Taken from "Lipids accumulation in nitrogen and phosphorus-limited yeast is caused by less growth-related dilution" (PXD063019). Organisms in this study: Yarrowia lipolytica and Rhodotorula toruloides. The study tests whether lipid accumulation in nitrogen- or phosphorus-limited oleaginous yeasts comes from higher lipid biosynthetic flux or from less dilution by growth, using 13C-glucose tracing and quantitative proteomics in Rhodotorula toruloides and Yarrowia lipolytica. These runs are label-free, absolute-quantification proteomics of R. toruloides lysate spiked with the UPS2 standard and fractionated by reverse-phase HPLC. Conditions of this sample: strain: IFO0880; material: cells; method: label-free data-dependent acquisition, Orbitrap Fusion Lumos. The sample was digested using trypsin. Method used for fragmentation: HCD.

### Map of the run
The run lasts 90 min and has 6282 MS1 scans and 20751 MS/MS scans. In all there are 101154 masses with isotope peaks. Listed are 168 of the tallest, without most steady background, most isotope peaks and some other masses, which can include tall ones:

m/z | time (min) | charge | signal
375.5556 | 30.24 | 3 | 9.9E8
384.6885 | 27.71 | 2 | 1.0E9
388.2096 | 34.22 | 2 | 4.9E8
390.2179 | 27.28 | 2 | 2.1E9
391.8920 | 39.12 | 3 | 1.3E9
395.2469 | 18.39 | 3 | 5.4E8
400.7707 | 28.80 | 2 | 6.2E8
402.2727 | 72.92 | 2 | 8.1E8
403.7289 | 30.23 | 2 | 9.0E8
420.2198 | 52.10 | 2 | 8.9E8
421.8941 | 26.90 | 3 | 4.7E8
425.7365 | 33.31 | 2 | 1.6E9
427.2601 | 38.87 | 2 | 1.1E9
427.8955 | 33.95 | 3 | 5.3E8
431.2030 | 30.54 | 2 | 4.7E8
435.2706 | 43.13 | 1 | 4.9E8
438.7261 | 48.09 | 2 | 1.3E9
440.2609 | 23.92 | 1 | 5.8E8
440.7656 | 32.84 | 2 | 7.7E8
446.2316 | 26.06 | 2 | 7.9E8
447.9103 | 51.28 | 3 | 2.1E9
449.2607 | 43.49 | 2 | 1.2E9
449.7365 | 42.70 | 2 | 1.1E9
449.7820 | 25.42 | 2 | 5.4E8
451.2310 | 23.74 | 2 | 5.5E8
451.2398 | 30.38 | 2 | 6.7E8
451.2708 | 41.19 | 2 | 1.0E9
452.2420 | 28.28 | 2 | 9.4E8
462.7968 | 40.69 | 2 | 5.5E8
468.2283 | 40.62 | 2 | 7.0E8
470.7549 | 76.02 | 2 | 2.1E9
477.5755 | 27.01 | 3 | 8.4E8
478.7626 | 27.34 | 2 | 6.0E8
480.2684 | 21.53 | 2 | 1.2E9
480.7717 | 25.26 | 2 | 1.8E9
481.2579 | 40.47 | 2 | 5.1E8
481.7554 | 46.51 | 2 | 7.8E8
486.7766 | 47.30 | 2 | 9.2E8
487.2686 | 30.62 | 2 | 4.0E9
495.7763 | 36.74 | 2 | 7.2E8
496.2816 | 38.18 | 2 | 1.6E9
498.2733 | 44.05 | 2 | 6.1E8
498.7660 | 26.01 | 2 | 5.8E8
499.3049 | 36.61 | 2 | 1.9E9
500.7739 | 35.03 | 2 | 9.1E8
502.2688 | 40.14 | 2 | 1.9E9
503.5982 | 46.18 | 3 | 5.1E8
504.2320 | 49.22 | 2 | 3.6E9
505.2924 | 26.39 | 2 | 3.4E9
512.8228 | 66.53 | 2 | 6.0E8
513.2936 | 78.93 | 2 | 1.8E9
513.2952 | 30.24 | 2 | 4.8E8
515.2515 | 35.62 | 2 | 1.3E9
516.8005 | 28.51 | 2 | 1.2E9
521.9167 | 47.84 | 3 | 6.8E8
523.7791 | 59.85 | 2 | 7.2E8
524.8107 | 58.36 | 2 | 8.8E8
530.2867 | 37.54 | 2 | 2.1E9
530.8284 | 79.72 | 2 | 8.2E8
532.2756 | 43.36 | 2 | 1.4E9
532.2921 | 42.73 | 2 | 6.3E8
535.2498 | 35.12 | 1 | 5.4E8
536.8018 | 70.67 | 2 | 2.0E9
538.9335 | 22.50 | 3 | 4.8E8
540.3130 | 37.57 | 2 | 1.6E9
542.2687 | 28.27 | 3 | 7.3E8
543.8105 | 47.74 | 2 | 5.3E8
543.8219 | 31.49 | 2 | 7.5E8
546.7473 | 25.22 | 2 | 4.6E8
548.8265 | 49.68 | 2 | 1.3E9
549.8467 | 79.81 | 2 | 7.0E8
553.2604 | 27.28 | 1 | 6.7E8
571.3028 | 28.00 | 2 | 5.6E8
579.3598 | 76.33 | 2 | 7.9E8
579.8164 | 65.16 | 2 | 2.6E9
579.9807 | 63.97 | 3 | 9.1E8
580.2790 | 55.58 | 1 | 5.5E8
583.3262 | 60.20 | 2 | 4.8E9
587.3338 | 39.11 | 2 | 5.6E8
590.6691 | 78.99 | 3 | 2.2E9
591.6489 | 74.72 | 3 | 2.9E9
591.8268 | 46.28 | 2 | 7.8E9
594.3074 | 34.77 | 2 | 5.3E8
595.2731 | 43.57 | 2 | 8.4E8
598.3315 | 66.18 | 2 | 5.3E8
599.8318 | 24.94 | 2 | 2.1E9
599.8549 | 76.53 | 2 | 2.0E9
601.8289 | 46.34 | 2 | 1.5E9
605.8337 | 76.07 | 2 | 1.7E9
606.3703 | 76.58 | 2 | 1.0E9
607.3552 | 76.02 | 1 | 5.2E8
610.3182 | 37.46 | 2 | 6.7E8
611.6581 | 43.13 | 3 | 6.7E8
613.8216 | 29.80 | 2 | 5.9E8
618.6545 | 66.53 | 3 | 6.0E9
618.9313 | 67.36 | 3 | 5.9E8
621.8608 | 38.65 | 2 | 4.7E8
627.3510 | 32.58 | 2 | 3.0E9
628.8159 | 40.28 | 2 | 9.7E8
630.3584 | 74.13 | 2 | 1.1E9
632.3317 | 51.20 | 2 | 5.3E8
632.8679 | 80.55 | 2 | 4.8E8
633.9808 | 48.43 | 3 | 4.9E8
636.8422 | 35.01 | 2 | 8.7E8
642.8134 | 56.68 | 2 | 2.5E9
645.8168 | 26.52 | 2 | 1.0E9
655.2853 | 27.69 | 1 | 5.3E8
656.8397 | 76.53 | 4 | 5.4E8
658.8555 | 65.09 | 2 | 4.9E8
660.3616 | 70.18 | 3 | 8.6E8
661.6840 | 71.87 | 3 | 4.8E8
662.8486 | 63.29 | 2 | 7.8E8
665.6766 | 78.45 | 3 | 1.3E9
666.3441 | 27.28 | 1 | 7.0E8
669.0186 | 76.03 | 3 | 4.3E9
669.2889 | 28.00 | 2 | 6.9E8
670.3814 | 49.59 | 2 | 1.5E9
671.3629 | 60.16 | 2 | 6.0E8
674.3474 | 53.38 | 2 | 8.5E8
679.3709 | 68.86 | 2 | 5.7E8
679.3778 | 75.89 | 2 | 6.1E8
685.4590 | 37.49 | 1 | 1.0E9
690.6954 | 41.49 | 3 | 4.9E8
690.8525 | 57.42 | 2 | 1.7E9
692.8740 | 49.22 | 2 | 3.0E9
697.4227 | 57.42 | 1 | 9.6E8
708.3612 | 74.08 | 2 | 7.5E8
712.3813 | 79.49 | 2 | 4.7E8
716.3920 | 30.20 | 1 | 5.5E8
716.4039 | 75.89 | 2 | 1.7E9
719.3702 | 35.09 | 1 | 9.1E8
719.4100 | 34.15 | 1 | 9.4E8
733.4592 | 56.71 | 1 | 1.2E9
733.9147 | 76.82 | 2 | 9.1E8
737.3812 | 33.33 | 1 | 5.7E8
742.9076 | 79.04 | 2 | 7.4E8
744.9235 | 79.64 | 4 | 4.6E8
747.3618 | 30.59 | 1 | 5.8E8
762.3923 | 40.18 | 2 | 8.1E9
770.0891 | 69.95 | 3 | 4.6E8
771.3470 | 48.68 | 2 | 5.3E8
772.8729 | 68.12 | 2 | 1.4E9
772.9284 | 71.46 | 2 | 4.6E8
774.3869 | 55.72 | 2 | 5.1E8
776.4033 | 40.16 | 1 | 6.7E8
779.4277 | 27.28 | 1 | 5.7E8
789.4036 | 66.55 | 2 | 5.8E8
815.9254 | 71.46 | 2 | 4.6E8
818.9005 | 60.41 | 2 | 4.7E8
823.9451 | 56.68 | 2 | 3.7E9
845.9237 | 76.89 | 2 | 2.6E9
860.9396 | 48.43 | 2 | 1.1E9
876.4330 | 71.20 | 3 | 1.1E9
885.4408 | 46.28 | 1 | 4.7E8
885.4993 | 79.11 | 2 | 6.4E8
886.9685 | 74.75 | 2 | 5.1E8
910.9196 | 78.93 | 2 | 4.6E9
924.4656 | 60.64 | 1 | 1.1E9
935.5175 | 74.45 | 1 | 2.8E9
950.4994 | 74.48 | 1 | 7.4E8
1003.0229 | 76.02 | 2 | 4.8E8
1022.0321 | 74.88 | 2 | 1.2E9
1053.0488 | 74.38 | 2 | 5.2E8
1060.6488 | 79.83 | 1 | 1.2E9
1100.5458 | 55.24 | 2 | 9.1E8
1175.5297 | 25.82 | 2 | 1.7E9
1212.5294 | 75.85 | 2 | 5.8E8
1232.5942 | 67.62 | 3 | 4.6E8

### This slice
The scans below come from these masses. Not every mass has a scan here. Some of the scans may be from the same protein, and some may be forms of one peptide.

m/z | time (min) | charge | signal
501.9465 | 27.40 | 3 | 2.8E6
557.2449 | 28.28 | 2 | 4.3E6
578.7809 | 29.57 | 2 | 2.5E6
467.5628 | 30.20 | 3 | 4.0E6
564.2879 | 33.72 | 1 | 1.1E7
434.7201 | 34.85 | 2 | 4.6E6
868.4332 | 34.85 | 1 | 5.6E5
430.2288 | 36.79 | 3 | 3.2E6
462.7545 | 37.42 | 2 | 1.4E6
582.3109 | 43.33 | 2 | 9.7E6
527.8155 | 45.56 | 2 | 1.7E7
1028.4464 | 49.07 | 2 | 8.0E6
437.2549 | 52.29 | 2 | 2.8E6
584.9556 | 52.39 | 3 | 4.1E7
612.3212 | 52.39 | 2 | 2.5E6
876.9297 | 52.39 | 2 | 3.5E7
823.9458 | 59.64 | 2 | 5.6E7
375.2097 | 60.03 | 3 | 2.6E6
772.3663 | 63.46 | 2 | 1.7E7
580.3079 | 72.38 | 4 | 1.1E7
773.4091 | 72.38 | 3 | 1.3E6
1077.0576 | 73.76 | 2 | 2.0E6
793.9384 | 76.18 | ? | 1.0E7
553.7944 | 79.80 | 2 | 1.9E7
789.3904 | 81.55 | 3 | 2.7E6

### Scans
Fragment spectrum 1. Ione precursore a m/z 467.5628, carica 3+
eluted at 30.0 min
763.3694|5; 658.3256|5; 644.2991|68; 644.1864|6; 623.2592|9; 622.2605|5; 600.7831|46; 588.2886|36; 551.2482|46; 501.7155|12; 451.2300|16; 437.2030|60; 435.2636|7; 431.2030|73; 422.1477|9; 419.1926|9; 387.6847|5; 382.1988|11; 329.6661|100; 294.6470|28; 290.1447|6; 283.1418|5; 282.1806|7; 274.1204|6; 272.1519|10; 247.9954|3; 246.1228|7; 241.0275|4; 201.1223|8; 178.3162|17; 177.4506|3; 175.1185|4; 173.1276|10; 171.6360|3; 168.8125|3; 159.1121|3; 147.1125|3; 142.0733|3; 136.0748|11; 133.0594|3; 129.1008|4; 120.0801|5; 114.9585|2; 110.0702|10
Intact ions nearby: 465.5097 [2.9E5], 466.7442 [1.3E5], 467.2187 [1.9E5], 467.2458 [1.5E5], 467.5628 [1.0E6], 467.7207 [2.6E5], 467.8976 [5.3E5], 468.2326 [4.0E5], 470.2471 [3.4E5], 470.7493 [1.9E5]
Annotation:
290.1447,y2 +RD
658.3256,y5 +PRD
329.6661,y5 2+
501.7155,y8 2+ +NDD
551.2482,y9 2+ +V
600.7831,y10 2+ +V
644.2991,y11 2+ +S
201.1223,b2 +LS
282.1806,b3-H2O
173.1276,a2
Ranking:
1. LSVVNDDPRDRD (0.98)

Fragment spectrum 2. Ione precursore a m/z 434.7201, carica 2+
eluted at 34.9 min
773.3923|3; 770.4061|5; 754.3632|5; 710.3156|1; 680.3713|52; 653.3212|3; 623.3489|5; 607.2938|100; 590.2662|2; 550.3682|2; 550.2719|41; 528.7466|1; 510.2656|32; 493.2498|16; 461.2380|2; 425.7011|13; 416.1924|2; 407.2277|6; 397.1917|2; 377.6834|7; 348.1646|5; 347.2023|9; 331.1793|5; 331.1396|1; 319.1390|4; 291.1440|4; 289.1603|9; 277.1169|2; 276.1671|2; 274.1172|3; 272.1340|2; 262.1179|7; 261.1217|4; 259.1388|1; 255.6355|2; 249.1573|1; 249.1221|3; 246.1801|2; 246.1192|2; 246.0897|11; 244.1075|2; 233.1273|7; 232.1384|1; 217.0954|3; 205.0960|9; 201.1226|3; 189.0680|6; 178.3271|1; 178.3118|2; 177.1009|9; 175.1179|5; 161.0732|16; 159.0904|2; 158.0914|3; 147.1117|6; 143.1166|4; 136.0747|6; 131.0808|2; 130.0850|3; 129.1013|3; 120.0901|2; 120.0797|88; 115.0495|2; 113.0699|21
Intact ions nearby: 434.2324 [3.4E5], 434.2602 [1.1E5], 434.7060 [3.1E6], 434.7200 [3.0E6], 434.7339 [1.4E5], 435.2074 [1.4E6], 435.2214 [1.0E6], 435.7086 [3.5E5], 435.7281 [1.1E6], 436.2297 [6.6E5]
Annotation:
175.1179,y1 +R
276.1671,y2 +T
347.2023,y3 +A
510.2656,y4 +Y
255.6355,y4 2+
623.3489,y5 +L
680.3713,y6 +G
189.0680,b2 +GM
246.0897,b3 +G
158.0914,y1-NH3
259.1388,y2-NH3
161.0732,a2
136.0747,Y immonium
Ranking:
1. GMGLYATR (0.99)
Apparently also in the isolation window: GGFGGGFGGR, charge 2, m/z 434.71; its peaks: b2 115.0495, y2 232.1384, b3 262.1179, y3 289.1603, b4 319.1390, y5 493.2498, y6 550.2719, y7 607.2938, y8 754.3632

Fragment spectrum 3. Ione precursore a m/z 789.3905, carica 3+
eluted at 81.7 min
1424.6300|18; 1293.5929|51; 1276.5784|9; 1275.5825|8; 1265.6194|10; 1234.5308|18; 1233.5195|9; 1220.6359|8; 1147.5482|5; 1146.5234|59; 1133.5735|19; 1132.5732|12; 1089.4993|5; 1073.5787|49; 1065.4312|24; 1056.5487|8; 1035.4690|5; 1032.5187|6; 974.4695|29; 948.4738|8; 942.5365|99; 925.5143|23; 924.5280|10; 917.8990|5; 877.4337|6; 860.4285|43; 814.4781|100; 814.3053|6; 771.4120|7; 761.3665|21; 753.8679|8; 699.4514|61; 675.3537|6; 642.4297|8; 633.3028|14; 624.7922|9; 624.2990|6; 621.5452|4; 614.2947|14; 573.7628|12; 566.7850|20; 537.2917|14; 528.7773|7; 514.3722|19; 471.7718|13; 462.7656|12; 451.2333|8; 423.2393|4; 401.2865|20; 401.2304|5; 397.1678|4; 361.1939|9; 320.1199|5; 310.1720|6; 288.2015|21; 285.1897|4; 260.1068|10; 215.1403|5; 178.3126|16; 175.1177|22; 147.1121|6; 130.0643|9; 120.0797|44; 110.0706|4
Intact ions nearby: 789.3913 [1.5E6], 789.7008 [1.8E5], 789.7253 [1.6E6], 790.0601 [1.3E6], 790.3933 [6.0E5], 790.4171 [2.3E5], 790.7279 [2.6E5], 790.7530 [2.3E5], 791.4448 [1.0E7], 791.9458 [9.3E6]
Annotation:
175.1177,y1 +R
288.2015,y2 +L
401.2865,y3 +L
514.3722,y4 +L
642.4297,y5 +Q
699.4514,y6 +G
814.4781,y7 +D
942.5365,y8 +Q
471.7718,y8 2+
1073.5787,y9 +M
537.2917,y9 2+
1220.6359,y10 +F
753.8679,y13 2+ +NN(+0.98)G
451.2333,b4
614.2947,b5 +Y
761.3665,b6 +F
860.4285,b7 +V
974.4695,b8 +N
1089.4993,b9 +N(+0.98)
1146.5234,b10 +G
573.7628,b10 2+
1293.5929,b11 +F
1424.6300,b12 +M
924.5280,y8-H2O
925.5143,y8-NH3
462.7656,y8-H2O 2+
1056.5487,y9-NH3
528.7773,y9-NH3 2+
1275.5825,b11-H2O
1276.5784,b11-NH3
917.8990,b16-H2O 2+
215.1403,a2
260.1068,int. MQ
110.0706,H immonium
120.0797,F immonium
Ranking:
1. IEAHYFVNN(+0.98)GFMQDGQLLLR (0.98)

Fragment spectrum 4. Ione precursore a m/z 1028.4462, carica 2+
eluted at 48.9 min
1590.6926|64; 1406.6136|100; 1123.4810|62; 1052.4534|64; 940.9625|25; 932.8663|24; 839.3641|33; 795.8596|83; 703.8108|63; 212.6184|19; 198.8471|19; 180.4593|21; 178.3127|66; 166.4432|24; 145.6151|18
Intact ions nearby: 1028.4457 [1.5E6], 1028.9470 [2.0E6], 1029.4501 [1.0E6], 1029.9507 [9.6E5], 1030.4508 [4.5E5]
Annotation:
1052.4534,y11
1123.4810,y12 +A
1406.6136,y14 +PW
703.8108,y14 2+
1590.6926,y16 +PS
795.8596,y16 2+
839.3641,y17 2+ +S
Ranking:
1. SSGFSPSPWAGSDTESSANGK (0.90)

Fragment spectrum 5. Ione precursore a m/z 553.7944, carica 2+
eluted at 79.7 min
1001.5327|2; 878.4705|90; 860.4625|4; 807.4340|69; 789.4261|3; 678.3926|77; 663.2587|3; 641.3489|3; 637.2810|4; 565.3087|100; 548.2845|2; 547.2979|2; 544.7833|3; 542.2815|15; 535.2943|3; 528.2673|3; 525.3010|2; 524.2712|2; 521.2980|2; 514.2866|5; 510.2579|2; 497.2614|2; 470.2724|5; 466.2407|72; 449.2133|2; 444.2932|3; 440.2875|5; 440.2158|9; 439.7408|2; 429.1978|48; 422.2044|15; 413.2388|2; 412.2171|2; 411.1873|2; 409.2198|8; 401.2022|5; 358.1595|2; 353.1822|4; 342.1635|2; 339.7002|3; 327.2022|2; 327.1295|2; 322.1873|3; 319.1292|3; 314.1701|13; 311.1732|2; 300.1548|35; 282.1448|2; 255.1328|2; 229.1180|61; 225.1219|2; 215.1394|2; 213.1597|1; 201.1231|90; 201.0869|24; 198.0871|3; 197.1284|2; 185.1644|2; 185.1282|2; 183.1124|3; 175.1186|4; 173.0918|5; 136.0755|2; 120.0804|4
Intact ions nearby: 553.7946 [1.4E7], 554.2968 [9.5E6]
Annotation:
175.1186,y1 +R
322.1873,y2 +F
409.2198,y3 +S
466.2407,y4 +G
565.3087,y5 +V
678.3926,y6 +I
339.7002,y6 2+
807.4340,y7 +E
878.4705,y8 +A
439.7408,y8 2+
229.1180,b2 +DL
300.1548,b3 +A
429.1978,b4 +E
542.2815,b5 +I
641.3489,b6 +V
449.2133,y4-NH3
547.2979,y5-H2O
548.2845,y5-NH3
789.4261,y7-H2O
860.4625,y8-H2O
282.1448,b3-H2O
411.1873,b4-H2O
524.2712,b5-H2O
201.1231,a2
401.2022,a4
514.2866,a5
173.0918,int. AE-CO
185.1282,int. LA
185.1644,int. IV-CO
201.0869,int. AE
213.1597,int. IV
314.1701,int. LAE
413.2388,int. AEIV
120.0804,F immonium
Ranking:
1. DLAEIVGSFR (0.99)

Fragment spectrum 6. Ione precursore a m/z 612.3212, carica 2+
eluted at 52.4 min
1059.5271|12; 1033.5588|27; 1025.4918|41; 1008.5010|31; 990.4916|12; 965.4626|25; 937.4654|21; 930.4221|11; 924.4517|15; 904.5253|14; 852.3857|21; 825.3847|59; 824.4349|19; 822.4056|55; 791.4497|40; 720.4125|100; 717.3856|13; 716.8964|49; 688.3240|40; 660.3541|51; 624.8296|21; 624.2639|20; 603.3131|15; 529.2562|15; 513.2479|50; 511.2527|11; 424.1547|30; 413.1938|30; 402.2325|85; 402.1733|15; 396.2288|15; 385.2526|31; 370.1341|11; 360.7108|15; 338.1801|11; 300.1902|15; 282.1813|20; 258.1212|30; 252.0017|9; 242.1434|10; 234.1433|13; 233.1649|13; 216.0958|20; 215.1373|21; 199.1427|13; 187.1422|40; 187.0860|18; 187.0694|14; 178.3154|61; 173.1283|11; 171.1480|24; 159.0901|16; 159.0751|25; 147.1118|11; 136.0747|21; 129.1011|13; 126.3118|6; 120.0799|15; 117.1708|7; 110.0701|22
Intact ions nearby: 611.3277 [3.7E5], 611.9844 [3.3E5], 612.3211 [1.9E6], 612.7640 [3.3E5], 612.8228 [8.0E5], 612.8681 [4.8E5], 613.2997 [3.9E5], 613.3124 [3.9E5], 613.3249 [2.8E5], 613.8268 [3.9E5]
Annotation:
147.1118,y1 +K
234.1433,y2 +S
402.2325,y4 +PA
688.3240,y7 +GND
825.3847,y8 +H
413.1938,y8 2+
924.4517,y9 +V
1025.4918,y10 +T
513.2479,y10 2+
199.1427,b2 +VV
300.1902,b3 +T
822.4056,b8
990.4916,b10 +PA
129.1011,y1-H2O
282.1813,b3-H2O
171.1480,a2
603.3131,prec-H2O 2+
338.1801,int. TVH
424.1547,int. HGND
110.0701,H immonium
Ranking:
1. VVTVHGNDPASK (0.99)

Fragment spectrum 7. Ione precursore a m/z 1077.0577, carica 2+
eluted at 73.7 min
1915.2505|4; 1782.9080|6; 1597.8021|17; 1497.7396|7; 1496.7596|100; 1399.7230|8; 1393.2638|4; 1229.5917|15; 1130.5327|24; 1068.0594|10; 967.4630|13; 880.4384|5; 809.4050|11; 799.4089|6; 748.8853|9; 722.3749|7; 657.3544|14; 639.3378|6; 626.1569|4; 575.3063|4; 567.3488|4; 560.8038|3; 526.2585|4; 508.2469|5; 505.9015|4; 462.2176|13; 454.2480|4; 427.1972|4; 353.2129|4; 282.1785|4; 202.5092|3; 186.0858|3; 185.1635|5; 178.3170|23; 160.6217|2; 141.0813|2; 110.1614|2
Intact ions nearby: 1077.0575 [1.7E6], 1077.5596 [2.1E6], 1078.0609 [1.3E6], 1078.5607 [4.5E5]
Annotation:
462.2176,y4
575.3063,y5 +I
722.3749,y6 +F
809.4050,y7 +S
880.4384,y8 +A
967.4630,y9 +S
1130.5327,y10 +Y
1229.5917,y11 +V
1399.7230,y13 +GL
1496.7596,y14 +P
748.8853,y14 2+
1597.8021,y15 +T
799.4089,y15 2+
1782.9080,y17 +GQ
657.3544,b7
282.1785,b3-H2O
353.2129,b4-H2O
639.3378,b7-H2O
185.1635,a2
1068.0594,prec-H2O 2+
186.0858,int. GQ
Ranking:
1. VLSAGQTPGLVYSASFIGEEK (0.99)

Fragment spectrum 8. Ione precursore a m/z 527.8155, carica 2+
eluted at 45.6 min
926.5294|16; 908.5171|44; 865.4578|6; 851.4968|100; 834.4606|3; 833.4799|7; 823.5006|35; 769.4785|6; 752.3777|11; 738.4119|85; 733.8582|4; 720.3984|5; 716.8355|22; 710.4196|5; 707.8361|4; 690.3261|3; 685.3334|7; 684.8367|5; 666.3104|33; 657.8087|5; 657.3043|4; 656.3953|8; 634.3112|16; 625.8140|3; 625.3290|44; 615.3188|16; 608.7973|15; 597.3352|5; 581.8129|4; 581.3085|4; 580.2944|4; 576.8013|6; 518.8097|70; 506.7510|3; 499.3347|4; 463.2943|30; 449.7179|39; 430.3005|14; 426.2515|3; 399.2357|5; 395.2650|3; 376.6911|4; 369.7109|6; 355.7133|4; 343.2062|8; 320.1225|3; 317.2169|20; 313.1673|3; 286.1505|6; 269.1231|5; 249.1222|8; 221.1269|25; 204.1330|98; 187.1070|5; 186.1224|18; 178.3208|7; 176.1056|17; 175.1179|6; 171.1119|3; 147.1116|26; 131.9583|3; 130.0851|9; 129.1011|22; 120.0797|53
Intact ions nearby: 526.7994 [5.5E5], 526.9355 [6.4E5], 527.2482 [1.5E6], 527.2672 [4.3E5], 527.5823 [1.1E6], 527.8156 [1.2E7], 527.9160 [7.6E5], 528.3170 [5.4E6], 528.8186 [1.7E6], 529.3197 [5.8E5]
Annotation:
147.1116,y1 +K
204.1330,y2 +G
317.2169,y3 +I
430.3005,y4 +L
656.3953,y6 +PE
769.4785,y7 +L
463.2943,y8 2+ +R
286.1505,b2 +ER
399.2357,b3 +L
625.3290,b5 +PE
313.1673,b5 2+
738.4119,b6 +L
369.7109,b6 2+
851.4968,b7 +I
426.2515,b7 2+
908.5171,b8 +G
129.1011,y1-H2O
130.0851,y1-NH3
186.1224,y2-H2O
187.1070,y2-NH3
269.1231,b2-NH3
720.3984,b6-H2O
833.4799,b7-H2O
597.3352,a5
710.4196,a6
823.5006,a7
518.8097,prec-H2O 2+
171.1119,int. IG
Ranking:
1. ERLPELIGK (0.99)

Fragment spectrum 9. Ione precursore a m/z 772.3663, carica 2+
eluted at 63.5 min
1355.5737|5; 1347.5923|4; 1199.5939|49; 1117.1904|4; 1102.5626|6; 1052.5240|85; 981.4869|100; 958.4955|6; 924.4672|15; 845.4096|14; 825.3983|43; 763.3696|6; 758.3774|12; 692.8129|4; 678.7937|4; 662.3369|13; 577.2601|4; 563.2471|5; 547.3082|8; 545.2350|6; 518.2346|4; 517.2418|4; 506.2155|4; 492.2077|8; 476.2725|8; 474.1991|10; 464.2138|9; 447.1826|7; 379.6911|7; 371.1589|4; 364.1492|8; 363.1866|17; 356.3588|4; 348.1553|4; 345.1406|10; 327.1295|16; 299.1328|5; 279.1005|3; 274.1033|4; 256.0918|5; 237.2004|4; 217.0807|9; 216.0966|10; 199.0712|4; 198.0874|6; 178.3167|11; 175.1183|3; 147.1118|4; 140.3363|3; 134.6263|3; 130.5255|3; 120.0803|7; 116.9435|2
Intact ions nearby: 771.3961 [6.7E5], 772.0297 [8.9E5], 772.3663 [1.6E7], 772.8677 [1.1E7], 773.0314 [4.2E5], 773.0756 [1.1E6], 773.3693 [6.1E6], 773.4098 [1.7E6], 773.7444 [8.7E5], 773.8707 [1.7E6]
Annotation:
147.1118,y1 +K
363.1866,y3 +SE
476.2725,y4 +I
547.3082,y5 +A
662.3369,y6 +D
825.3983,y7 +Y
924.4672,y8 +V
981.4869,y9 +G
1052.5240,y10 +A
1199.5939,y11 +F
216.0966,b3 +AGS
345.1406,b4 +E
492.2077,b5 +F
563.2471,b6 +A
198.0874,b3-H2O
327.1295,b4-H2O
474.1991,b5-H2O
545.2350,b6-H2O
464.2138,a5
199.0712,int. SE-H2O
217.0807,int. SE
256.0918,int. GSE-H2O
274.1033,int. GSE
348.1553,int. EFA
364.1492,int. SEF
120.0803,F immonium
Ranking:
1. AGSEFAGVYDAISEK (0.99)

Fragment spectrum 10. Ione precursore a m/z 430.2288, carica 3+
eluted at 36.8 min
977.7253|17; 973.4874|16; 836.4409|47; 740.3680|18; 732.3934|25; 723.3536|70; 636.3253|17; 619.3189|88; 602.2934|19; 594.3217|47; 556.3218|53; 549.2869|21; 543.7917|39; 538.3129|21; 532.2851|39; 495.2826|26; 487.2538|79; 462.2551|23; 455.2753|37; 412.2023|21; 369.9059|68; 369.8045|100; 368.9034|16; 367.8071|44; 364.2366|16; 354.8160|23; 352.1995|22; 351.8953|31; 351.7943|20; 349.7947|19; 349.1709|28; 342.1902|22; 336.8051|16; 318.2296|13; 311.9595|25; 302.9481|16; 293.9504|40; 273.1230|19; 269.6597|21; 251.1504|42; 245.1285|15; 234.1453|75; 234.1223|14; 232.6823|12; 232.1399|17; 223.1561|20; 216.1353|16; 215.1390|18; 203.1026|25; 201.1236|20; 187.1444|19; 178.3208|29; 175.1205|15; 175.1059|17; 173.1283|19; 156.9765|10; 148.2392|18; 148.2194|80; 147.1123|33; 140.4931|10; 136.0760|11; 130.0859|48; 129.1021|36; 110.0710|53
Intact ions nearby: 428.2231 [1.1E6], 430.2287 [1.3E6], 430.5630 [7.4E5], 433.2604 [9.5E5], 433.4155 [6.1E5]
Annotation:
147.1123,y1 +K
234.1453,y2 +S
349.1709,y3 +D
462.2551,y4 +I
549.2869,y5 +S
636.3253,y6 +S
723.3536,y7 +S
836.4409,y8 +L
973.4874,y9 +H
487.2538,y9 2+
543.7917,y10 2+ +L
594.3217,y11 2+ +T
203.1026,b2 +TT
129.1021,y1-H2O
130.0859,y1-NH3
216.1353,y2-H2O
175.1059,a2
352.1995,int. TLH
364.2366,int. LHL
110.0710,H immonium
Ranking:
1. TTLHLSSSIDSK (0.99)

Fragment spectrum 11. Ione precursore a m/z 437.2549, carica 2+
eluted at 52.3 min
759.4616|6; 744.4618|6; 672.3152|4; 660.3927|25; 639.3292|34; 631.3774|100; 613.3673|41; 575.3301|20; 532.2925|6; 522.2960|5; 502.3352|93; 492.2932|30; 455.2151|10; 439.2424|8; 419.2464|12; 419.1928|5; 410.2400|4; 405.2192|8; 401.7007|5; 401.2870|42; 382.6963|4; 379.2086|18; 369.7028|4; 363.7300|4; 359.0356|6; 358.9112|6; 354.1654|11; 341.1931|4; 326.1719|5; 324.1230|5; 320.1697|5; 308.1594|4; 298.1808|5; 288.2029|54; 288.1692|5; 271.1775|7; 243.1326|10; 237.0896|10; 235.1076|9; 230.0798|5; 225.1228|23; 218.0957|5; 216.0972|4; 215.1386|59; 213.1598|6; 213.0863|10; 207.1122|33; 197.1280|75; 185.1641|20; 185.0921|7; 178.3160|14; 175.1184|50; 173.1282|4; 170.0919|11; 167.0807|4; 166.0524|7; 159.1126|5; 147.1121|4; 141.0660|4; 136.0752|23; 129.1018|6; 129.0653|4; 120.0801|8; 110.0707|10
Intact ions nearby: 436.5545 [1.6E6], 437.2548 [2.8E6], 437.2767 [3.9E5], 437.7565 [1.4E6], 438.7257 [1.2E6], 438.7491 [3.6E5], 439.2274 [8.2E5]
Annotation:
175.1184,y1 +R
288.2029,y2 +L
401.2870,y3 +L
502.3352,y4 +T
631.3774,y5 +E
744.4618,y6 +L
243.1326,b2 +EL
271.1775,y2-NH3
613.3673,y5-H2O
363.7300,y6-H2O 2+
225.1228,b2-H2O
354.1654,b3-H2O
455.2151,b4-H2O
215.1386,a2
Ranking:
1. ELETLLR (0.65)
2. EIETLIR (0.35)

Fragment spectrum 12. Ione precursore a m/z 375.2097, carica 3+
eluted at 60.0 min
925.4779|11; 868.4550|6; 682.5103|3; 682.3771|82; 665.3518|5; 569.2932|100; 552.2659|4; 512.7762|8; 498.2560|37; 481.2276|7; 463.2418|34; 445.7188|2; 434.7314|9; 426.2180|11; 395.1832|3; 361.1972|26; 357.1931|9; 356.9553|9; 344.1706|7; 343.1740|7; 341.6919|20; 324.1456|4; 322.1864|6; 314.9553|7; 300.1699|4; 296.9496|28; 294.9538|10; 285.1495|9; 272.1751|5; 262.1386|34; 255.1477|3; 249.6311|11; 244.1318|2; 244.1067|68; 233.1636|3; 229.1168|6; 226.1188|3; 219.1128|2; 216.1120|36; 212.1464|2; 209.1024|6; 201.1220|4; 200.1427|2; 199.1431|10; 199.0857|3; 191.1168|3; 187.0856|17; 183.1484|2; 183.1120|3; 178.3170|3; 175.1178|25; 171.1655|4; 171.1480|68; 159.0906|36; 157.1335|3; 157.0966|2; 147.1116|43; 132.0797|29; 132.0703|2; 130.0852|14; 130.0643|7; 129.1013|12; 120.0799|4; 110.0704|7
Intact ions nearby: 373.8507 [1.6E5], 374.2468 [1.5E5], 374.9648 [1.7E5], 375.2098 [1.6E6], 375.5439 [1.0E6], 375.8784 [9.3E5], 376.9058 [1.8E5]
Annotation:
175.1178,y1 +R
361.1972,y2 +W
498.2560,y3 +H
249.6311,y3 2+
569.2932,y4 +A
285.1495,y4 2+
682.3771,y5 +L
341.6919,y5 2+
868.4550,y6 +W
434.7314,y6 2+
925.4779,y7 +G
463.2418,y7 2+
512.7762,y8 2+ +V
199.1431,b2 +VV
344.1706,y2-NH3
481.2276,y3-NH3
552.2659,y4-NH3
665.3518,y5-NH3
426.2180,y6-NH3 2+
171.1480,a2
129.1013,int. VG-CO
157.0966,int. VG
209.1024,int. AH
216.1120,int. GW-CO
244.1067,int. GW
272.1751,int. WL-CO
300.1699,int. WL
322.1864,int. LAH
324.1456,int. HW
343.1740,int. VGW
357.1931,int. GWL
395.1832,int. AHW
110.0704,H immonium
159.0906,W immonium
Ranking:
1. VVGWLAHWR (0.99)

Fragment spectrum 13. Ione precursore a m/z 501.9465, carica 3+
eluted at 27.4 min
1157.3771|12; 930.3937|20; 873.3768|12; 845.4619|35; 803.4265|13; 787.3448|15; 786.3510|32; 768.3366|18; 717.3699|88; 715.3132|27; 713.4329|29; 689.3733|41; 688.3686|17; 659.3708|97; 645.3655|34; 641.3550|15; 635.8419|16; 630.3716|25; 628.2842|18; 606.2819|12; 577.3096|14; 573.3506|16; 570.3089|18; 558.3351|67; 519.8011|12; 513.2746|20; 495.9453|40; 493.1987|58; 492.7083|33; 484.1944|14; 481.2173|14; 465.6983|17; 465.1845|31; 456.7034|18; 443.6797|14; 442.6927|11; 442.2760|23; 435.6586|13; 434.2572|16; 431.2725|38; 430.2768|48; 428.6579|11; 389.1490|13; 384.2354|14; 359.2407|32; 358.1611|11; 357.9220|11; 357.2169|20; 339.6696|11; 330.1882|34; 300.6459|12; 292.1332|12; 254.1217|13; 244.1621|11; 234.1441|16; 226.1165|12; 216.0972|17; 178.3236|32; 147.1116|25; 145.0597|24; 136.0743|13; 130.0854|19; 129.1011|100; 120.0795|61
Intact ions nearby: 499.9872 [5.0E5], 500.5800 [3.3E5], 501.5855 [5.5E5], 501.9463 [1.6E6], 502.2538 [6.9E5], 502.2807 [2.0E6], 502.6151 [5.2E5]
Annotation:
147.1116,y1 +K
234.1441,y2 +S
434.2572,y4 +TV
659.3708,y6 +PQ
330.1882,y6 2+
384.2354,b3 +RNL
513.2746,b4 +E
570.3089,b5 +G
717.3699,b6 +F
845.4619,b7 +K
635.8419,b11 2+
129.1011,y1-H2O
130.0854,y1-NH3
641.3550,y6-H2O
254.1217,b2-NH3
577.3096,b10-H2O 2+
689.3733,a6
495.9453,prec-H2O 3+
120.0795,F immonium
Ranking:
1. RNLEGFKPQTVSK (0.99)

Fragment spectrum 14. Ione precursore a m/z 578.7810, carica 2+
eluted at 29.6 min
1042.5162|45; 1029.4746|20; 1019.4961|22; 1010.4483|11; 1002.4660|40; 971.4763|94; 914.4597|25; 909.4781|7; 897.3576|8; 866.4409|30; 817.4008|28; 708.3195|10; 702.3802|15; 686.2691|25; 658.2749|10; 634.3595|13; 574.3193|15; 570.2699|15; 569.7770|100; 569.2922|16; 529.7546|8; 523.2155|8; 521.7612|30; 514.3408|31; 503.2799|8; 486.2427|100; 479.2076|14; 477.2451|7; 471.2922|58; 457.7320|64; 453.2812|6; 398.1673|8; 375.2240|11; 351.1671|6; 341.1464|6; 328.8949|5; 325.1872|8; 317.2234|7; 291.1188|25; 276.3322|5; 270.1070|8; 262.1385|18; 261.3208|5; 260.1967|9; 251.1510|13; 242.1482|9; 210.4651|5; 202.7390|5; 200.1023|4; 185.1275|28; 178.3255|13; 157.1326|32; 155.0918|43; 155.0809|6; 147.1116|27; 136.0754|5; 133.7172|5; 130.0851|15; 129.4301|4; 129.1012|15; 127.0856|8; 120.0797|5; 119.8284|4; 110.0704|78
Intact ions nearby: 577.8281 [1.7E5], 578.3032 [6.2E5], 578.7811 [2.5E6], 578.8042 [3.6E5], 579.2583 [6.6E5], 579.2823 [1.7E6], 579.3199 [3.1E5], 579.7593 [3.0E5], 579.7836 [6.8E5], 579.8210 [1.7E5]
Annotation:
147.1116,y1 +K
260.1967,y2 +L
471.2922,y5 +PGG
634.3595,y6 +Y
866.4409,y8 +TM
1019.4961,y9 +H(+15.99)
291.1188,b2 +HH(+15.99)
686.2691,b5 +TMY
897.3576,b8 +PGG
1010.4483,b9 +L
129.1012,y1-H2O
130.0851,y1-NH3
1002.4660,y9-NH3
658.2749,a5
569.7770,prec-H2O 2+
570.2699,prec-NH3 2+
325.1872,int. PGGL
110.0704,H immonium
136.0754,Y immonium
Ranking:
1. HH(+15.99)TMYPGGLK (0.55)
2. HHTM(+15.99)YPGGLK (0.40)

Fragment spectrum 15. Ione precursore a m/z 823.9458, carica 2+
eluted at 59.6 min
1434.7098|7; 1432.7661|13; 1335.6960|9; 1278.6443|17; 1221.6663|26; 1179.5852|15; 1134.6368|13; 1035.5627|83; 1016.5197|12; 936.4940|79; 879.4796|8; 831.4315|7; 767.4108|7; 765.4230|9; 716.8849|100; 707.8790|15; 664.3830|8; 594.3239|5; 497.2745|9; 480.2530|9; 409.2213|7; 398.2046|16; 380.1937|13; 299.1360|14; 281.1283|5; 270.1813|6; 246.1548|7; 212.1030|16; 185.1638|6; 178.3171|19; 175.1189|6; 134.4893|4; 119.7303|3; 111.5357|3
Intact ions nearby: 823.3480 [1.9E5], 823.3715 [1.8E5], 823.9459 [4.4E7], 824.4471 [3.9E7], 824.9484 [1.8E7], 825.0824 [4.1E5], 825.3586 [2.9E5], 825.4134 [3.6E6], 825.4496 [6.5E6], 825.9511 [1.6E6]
Annotation:
175.1189,y1 +R
246.1548,y2 +A
409.2213,y3 +Y
480.2530,y4 +A
664.3830,y6 +AL
765.4230,y7 +T
879.4796,y8 +N
936.4940,y9 +G
1035.5627,y10 +V
1134.6368,y11 +V
1221.6663,y12 +S
1335.6960,y13 +N
1432.7661,y14 +P
716.8849,y14 2+
767.4108,y15 2+ +T
707.8790,y14-H2O 2+
594.3239,b6-H2O
212.1030,int. PN
281.1283,int. PNS-H2O
299.1360,int. PNS
398.2046,int. PNSV
497.2745,int. PNSVV
Ranking:
1. ITPNSVVGNTALAYAR (0.99)

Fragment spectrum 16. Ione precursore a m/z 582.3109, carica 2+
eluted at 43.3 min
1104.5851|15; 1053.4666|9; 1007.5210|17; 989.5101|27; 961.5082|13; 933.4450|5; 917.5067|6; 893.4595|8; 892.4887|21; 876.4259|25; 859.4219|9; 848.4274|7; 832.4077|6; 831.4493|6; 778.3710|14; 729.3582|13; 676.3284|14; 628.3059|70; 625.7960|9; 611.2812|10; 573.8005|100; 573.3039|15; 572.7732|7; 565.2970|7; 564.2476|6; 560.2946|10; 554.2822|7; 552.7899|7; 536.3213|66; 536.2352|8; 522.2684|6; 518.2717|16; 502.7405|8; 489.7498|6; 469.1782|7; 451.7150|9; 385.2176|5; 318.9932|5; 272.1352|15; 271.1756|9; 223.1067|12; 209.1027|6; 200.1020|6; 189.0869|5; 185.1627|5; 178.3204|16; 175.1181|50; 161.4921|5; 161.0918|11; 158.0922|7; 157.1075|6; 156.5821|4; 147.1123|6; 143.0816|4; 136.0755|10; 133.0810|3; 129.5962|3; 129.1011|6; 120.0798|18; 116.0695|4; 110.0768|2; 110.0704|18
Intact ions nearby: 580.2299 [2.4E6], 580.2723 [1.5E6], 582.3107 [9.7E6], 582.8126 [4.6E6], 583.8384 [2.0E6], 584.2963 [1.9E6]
Annotation:
175.1181,y1 +R
536.3213,y4 +TFI
892.4887,y7 +LQD
1007.5210,y8 +D
272.1352,b2 +RD
385.2176,b3 +L
628.3059,b5 +QD
729.3582,b6 +T
876.4259,b7 +F
989.5101,b8 +I
157.1075,y1-H2O
158.0922,y1-NH3
271.1756,y2-NH3
611.2812,b5-NH3
848.4274,a7
961.5082,a8
573.3039,prec-H2O 2+
573.8005,prec-NH3 2+
120.0798,F immonium
Ranking:
1. RDLQDTFIR (0.99)

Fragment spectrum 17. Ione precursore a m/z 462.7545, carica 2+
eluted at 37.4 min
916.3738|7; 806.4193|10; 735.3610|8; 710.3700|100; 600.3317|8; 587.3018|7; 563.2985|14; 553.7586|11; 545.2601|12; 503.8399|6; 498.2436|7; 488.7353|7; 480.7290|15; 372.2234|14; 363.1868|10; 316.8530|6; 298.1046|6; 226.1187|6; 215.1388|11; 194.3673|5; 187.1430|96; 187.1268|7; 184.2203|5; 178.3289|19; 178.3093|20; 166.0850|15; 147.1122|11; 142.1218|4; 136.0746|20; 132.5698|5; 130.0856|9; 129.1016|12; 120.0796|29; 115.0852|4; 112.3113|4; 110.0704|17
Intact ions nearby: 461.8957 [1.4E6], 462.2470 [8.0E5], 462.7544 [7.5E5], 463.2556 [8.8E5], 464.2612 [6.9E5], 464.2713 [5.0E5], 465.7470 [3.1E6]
Annotation:
147.1122,y1 +K
363.1868,y3 +SE
563.2985,y5 +VT
710.3700,y6 +F
215.1388,b2 +TI
129.1016,y1-H2O
130.0856,y1-NH3
806.4193,y7-NH3
187.1430,a2
120.0796,F immonium
Ranking:
1. TIFVTSEK (0.65)

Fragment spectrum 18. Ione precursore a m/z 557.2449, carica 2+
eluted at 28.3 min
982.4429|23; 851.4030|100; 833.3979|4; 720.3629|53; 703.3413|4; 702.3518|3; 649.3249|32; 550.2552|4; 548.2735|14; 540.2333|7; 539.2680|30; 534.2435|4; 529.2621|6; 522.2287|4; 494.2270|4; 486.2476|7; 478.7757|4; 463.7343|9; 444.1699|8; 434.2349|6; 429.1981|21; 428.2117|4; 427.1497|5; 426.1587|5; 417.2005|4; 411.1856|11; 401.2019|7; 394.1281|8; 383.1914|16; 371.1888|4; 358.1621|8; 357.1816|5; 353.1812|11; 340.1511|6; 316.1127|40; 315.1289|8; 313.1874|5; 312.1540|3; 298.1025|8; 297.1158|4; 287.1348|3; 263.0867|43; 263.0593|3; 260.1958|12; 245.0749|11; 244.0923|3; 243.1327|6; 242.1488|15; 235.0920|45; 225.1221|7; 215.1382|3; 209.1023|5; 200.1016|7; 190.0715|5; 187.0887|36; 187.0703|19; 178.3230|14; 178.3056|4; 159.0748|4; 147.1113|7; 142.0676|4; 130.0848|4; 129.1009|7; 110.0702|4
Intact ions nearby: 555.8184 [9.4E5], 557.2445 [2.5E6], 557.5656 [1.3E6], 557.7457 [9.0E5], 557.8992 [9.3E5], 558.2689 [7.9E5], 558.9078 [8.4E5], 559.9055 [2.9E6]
Annotation:
434.2349,y4
548.2735,y5 +N
649.3249,y6 +T
720.3629,y7 +A
851.4030,y8 +M
982.4429,y9 +M
263.0867,b2 +MM
394.1281,b3 +M
702.3518,y7-H2O
703.3413,y7-NH3
833.3979,y8-H2O
417.2005,y8-H2O 2+
245.0749,b2-H2O
235.0920,a2
287.1348,int. ATN
Ranking:
1. MMMATNATSR (0.99)

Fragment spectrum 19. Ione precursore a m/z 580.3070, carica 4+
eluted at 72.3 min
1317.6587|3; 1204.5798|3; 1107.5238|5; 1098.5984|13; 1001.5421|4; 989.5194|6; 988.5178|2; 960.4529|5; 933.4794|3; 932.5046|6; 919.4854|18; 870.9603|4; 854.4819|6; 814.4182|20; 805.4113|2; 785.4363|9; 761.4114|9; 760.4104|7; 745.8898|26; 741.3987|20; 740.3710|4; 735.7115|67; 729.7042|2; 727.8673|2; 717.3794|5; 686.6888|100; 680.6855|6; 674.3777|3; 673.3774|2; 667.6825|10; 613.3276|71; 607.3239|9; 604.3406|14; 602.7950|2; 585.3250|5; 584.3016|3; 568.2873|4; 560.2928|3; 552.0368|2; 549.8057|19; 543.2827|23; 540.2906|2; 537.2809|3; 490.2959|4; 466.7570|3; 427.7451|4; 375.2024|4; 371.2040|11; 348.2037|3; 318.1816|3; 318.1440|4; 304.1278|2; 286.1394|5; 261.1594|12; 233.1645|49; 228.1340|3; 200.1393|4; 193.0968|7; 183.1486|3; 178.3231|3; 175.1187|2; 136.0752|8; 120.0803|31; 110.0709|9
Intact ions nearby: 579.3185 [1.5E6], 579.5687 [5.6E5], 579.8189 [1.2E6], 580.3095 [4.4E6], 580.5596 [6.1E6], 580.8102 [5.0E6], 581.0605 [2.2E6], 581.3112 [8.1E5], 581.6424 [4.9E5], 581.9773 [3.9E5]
Annotation:
175.1187,y1 +R
490.2959,y4 +TIT
604.3406,y5 +N
741.3987,y6 +H
371.2040,y6 2+
854.4819,y7 +L
427.7451,y7 2+
1001.5421,y8 +F
1098.5984,y9 +P
549.8057,y9 2+
585.3250,y10 2+ +A
717.3794,y12 2+ +TY
745.8898,y13 2+ +G
814.4182,y14 2+ +H
543.2827,y14 3+
870.9603,y15 2+ +L
919.4854,y16 2+ +P
613.3276,y16 3+
667.6825,y17 3+ +Y
686.6888,y18 3+ +G
735.7115,y19 3+ +F
552.0368,y19 4+
261.1594,b2 +LF
318.1816,b3 +G
1317.6587,b12
805.4113,y14-H2O 2+
233.1645,a2
318.1440,int. GYP
348.2037,int. PLH
110.0709,H immonium
120.0803,F immonium
136.0752,Y immonium
Ranking:
1. LFGYPLHGTYAPFLHNTITR (0.99)
Apparently also in the isolation window: VADISLAAWGR, charge 2, m/z 579.82; its peaks: b3 286.1394, y5 560.2928, y6 673.3774, y7 760.4104, y9 988.5178

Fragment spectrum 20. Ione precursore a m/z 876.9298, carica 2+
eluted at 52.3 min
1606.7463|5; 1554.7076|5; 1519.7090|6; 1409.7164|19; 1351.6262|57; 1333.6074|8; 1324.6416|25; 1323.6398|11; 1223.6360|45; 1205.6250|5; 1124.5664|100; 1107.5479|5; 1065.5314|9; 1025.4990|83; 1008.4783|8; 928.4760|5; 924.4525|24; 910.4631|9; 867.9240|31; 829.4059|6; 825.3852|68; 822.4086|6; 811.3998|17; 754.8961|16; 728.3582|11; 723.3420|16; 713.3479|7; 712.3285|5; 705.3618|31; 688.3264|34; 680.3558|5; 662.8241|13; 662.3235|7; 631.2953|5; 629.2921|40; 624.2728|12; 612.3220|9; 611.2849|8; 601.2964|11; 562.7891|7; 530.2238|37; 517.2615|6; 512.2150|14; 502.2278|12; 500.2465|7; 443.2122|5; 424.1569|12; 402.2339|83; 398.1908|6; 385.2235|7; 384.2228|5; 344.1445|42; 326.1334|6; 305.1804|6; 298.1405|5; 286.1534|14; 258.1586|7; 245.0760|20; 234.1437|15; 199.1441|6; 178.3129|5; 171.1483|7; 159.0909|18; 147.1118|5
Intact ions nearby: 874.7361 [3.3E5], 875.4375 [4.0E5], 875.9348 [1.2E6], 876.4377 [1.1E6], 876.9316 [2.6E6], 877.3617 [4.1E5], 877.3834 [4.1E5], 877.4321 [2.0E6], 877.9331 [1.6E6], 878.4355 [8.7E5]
Relative to scan 6, this peptide measures about 529.22 Da heavier. The two peak together, so the shorter may have broken off the longer in the ion source. Shared peaks include that scan's y1, y2, y4, y7, y8, y9 and y10. Moved by the same mass: scan 6's b2 to 728.3582 (b6 here), b3 to 829.4059 (b7 here), b8 to 1351.6262 (b12 here), b10 to 1519.7090 (b14 here).
Annotation:
147.1118,y1 +K
234.1437,y2 +S
305.1804,y3 +A
402.2339,y4 +P
517.2615,y5 +D
688.3264,y7 +GN
825.3852,y8 +H
924.4525,y9 +V
1025.4990,y10 +T
1124.5664,y11 +V
562.7891,y11 2+
1223.6360,y12 +V
612.3220,y12 2+
1409.7164,y13 +W
705.3618,y13 2+
754.8961,y14 2+ +V
245.0760,b2 +ED
344.1445,b3 +V
530.2238,b4 +W
629.2921,b5 +V
728.3582,b6 +V
829.4059,b7 +T
928.4760,b8 +V
1065.5314,b9 +H
1351.6262,b12 +GND
1519.7090,b14 +PA
1606.7463,b15 +S
384.2228,y4-H2O
1008.4783,y10-NH3
1107.5479,y11-NH3
1205.6250,y12-H2O
326.1334,b3-H2O
512.2150,b4-H2O
611.2849,b5-H2O
811.3998,b7-H2O
910.4631,b8-H2O
1333.6074,b12-H2O
502.2278,a4
601.2964,a5
867.9240,prec-H2O 2+
171.1483,int. VV-CO
199.1441,int. VV
258.1586,int. VW-CO
286.1534,int. VW
385.2235,int. VWV
424.1569,int. HGND
500.2465,int. DVWV
159.0909,W immonium
Ranking:
1. EDVWVVTVHGNDPASK (0.99)

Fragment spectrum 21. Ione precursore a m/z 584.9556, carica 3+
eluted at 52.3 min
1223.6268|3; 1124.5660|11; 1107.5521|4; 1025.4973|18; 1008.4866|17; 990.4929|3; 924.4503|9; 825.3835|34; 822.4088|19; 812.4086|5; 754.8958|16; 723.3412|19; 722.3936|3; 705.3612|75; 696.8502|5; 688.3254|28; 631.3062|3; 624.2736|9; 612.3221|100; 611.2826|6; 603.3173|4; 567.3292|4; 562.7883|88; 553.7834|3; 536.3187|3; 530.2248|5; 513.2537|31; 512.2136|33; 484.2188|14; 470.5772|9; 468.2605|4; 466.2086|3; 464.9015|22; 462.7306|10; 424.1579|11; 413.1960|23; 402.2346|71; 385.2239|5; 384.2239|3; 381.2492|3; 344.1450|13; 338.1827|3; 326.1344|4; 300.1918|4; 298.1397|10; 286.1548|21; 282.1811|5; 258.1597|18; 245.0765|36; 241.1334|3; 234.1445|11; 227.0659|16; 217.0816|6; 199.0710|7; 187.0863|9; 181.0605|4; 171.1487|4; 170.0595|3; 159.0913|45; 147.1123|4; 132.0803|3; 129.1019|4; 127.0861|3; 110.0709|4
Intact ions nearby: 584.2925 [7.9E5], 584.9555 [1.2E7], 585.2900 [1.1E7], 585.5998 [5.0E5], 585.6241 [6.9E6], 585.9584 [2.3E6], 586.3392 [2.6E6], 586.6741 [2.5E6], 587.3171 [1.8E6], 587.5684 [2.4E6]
The same neutral mass as scan 20, in a different charge state and at about the same time. Shared peaks include scan 20's y9, y10, y11, y11 2+, y12, y12 2+, y13 2+ and y14 2+.
Annotation:
147.1123,y1 +K
234.1445,y2 +S
402.2346,y4 +PA
631.3062,y6 +ND
688.3254,y7 +G
825.3835,y8 +H
413.1960,y8 2+
924.4503,y9 +V
462.7306,y9 2+
1025.4973,y10 +T
513.2537,y10 2+
1124.5660,y11 +V
562.7883,y11 2+
1223.6268,y12 +V
612.3221,y12 2+
705.3612,y13 2+ +W
470.5772,y13 3+
754.8958,y14 2+ +V
812.4086,y15 2+ +D
245.0765,b2 +ED
344.1450,b3 +V
530.2248,b4 +W
129.1019,y1-H2O
384.2239,y4-H2O
1107.5521,y11-NH3
553.7834,y11-H2O 2+
603.3173,y12-H2O 2+
696.8502,y13-NH3 2+
227.0659,b2-H2O
326.1344,b3-H2O
512.2136,b4-H2O
611.2826,b5-H2O
217.0816,a2
258.1597,int. VW-CO
282.1811,int. VVT-H2O
286.1548,int. VW
300.1918,int. VVT
338.1827,int. TVH
385.2239,int. VWV
424.1579,int. HGND
110.0709,H immonium
159.0913,W immonium
Ranking:
1. EDVWVVTVHGNDPASK (0.99)

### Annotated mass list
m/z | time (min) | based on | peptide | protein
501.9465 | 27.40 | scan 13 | RNLEGFKPQTVSK | DUF7082 domain-containing protein (A0A2S9ZWN6)
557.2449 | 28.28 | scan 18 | MMMATNATSR | Putative Ser/Thr protein kinase (A0A0K3C8K2)
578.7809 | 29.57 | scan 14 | HH(+15.99)TMYPGGLK (site uncertain) | 50S ribosomal protein L13 (A0A0K3CR35)
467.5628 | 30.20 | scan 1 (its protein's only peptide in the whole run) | LSVVNDDPRDRD | BY PROTMAP: gi|342319870|gb|EGU11815.1| Proteophosphoglycan ppg4 [Rhodotorula glutinis ATCC 204091] (A0A0K3CBE7) (rests on one peptide)
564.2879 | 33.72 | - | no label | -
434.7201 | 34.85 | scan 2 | GMGLYATR | Putative Ser/Thr protein kinase (A0A0K3C8K2)
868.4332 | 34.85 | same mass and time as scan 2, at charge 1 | GMGLYATR | Putative Ser/Thr protein kinase (A0A0K3C8K2)
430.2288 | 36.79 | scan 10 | TTLHLSSSIDSK | Putative Ser/Thr protein kinase (A0A0K3C8K2)
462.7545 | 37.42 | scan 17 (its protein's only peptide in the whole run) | TIFVTSEK (uncertain) | non-specific serine/threonine protein kinase (A0A061B902), if the peptide is right (rests on one peptide)
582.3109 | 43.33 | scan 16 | RDLQDTFIR | Dopey, N-terminal-domain containing protein (A0A0K3C9K5)
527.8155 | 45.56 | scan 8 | ERLPELIGK | Dopey, N-terminal-domain containing protein (A0A0K3C9K5)
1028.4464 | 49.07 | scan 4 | SSGFSPSPWAGSDTESSANGK | Putative Ser/Thr protein kinase (A0A0K3C8K2)
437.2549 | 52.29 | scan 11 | ELETLLR (I or L uncertain) | Dopey, N-terminal-domain containing protein (A0A0K3C9K5)
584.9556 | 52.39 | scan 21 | EDVWVVTVHGNDPASK | Uncharacterized protein (A0A0K3C9B2)
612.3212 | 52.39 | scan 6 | VVTVHGNDPASK | Uncharacterized protein (A0A0K3C9B2)
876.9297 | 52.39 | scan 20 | EDVWVVTVHGNDPASK | Uncharacterized protein (A0A0K3C9B2)
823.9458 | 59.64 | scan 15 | ITPNSVVGNTALAYAR | 50S ribosomal protein L13 (A0A0K3CR35)
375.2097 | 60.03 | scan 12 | VVGWLAHWR | Citrate synthase (A0A0K3C642)
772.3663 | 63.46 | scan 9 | AGSEFAGVYDAISEK | BY PROTMAP: gi|472587415|gb|EMS24914.1| zinc-binding oxidoreductase CipB [Rhodosporidium toruloides NP11] gi|647401347|emb|CDR47521.1| RHTO0S14e04742g1_1 [Rhodosporidium toruloides] (A0A0K3CAJ3)
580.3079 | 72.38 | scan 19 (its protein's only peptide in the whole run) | LFGYPLHGTYAPFLHNTITR | BY PROTMAP: gi|472583679|gb|EMS21303.1| shikimate 5-dehydrogenase [Rhodosporidium toruloides NP11] gi|647403277|emb|CDR49419.1| RHTO0S26e01354g1_1 [Rhodosporidium toruloides] (A0A0K3CDC2) (rests on one peptide)
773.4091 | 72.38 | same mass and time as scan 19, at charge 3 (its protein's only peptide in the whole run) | LFGYPLHGTYAPFLHNTITR | BY PROTMAP: gi|472583679|gb|EMS21303.1| shikimate 5-dehydrogenase [Rhodosporidium toruloides NP11] gi|647403277|emb|CDR49419.1| RHTO0S26e01354g1_1 [Rhodosporidium toruloides] (A0A0K3CDC2) (rests on one peptide)
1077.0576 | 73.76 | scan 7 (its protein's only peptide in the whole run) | VLSAGQTPGLVYSASFIGEEK | BY PROTMAP: gi|472587567|gb|EMS25063.1| DUF250 domain contaning protein [Rhodosporidium toruloides NP11] gi|647398616|emb|CDR42678.1| RHTO0S07e02872g1_1 [Rhodosporidium toruloides] (A0A0K3CKU0) (rests on one peptide)
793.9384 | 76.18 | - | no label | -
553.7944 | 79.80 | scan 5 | DLAEIVGSFR | Citrate synthase (A0A0K3C642)
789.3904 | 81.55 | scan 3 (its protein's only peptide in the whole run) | IEAHYFVNN(+0.98)GFMQDGQLLLR | Proline iminopeptidase (A0A2T0AIR6) (rests on one peptide)

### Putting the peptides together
- Scans 2, 4, 10 and 18: 4 peptides of Putative Ser/Thr protein kinase (FGENESH: predicted gene_1.661, A0A0K3C8K2). These scans cover residues 270-281, 572-579, 583-592 and 1016-1036 of its 1393 residues.
- Scans 5 and 12: 2 peptides of Citrate synthase (FGENESH: predicted gene_1.159, A0A0K3C642). These scans cover residues 136-145 and 417-425 of its 488 residues.
- Scans 6, 20 and 21: 2 peptides of Uncharacterized protein (FGENESH: predicted gene_2.503, A0A0K3C9B2). These scans cover residues 95-110 of its 305 residues.
- Scans 8, 11 and 16: 3 peptides of Dopey, N-terminal-domain containing protein (FGENESH: predicted gene_2.245, A0A0K3C9K5). These scans cover residues 1428-1436, 1606-1614 and 1628-1634 of its 1877 residues.
- Scans 14 and 15: 2 peptides of 50S ribosomal protein L13 (FGENESH: predicted gene_17.177, A0A0K3CR35). These scans cover residues 4-19 and 82-91 of its 174 residues.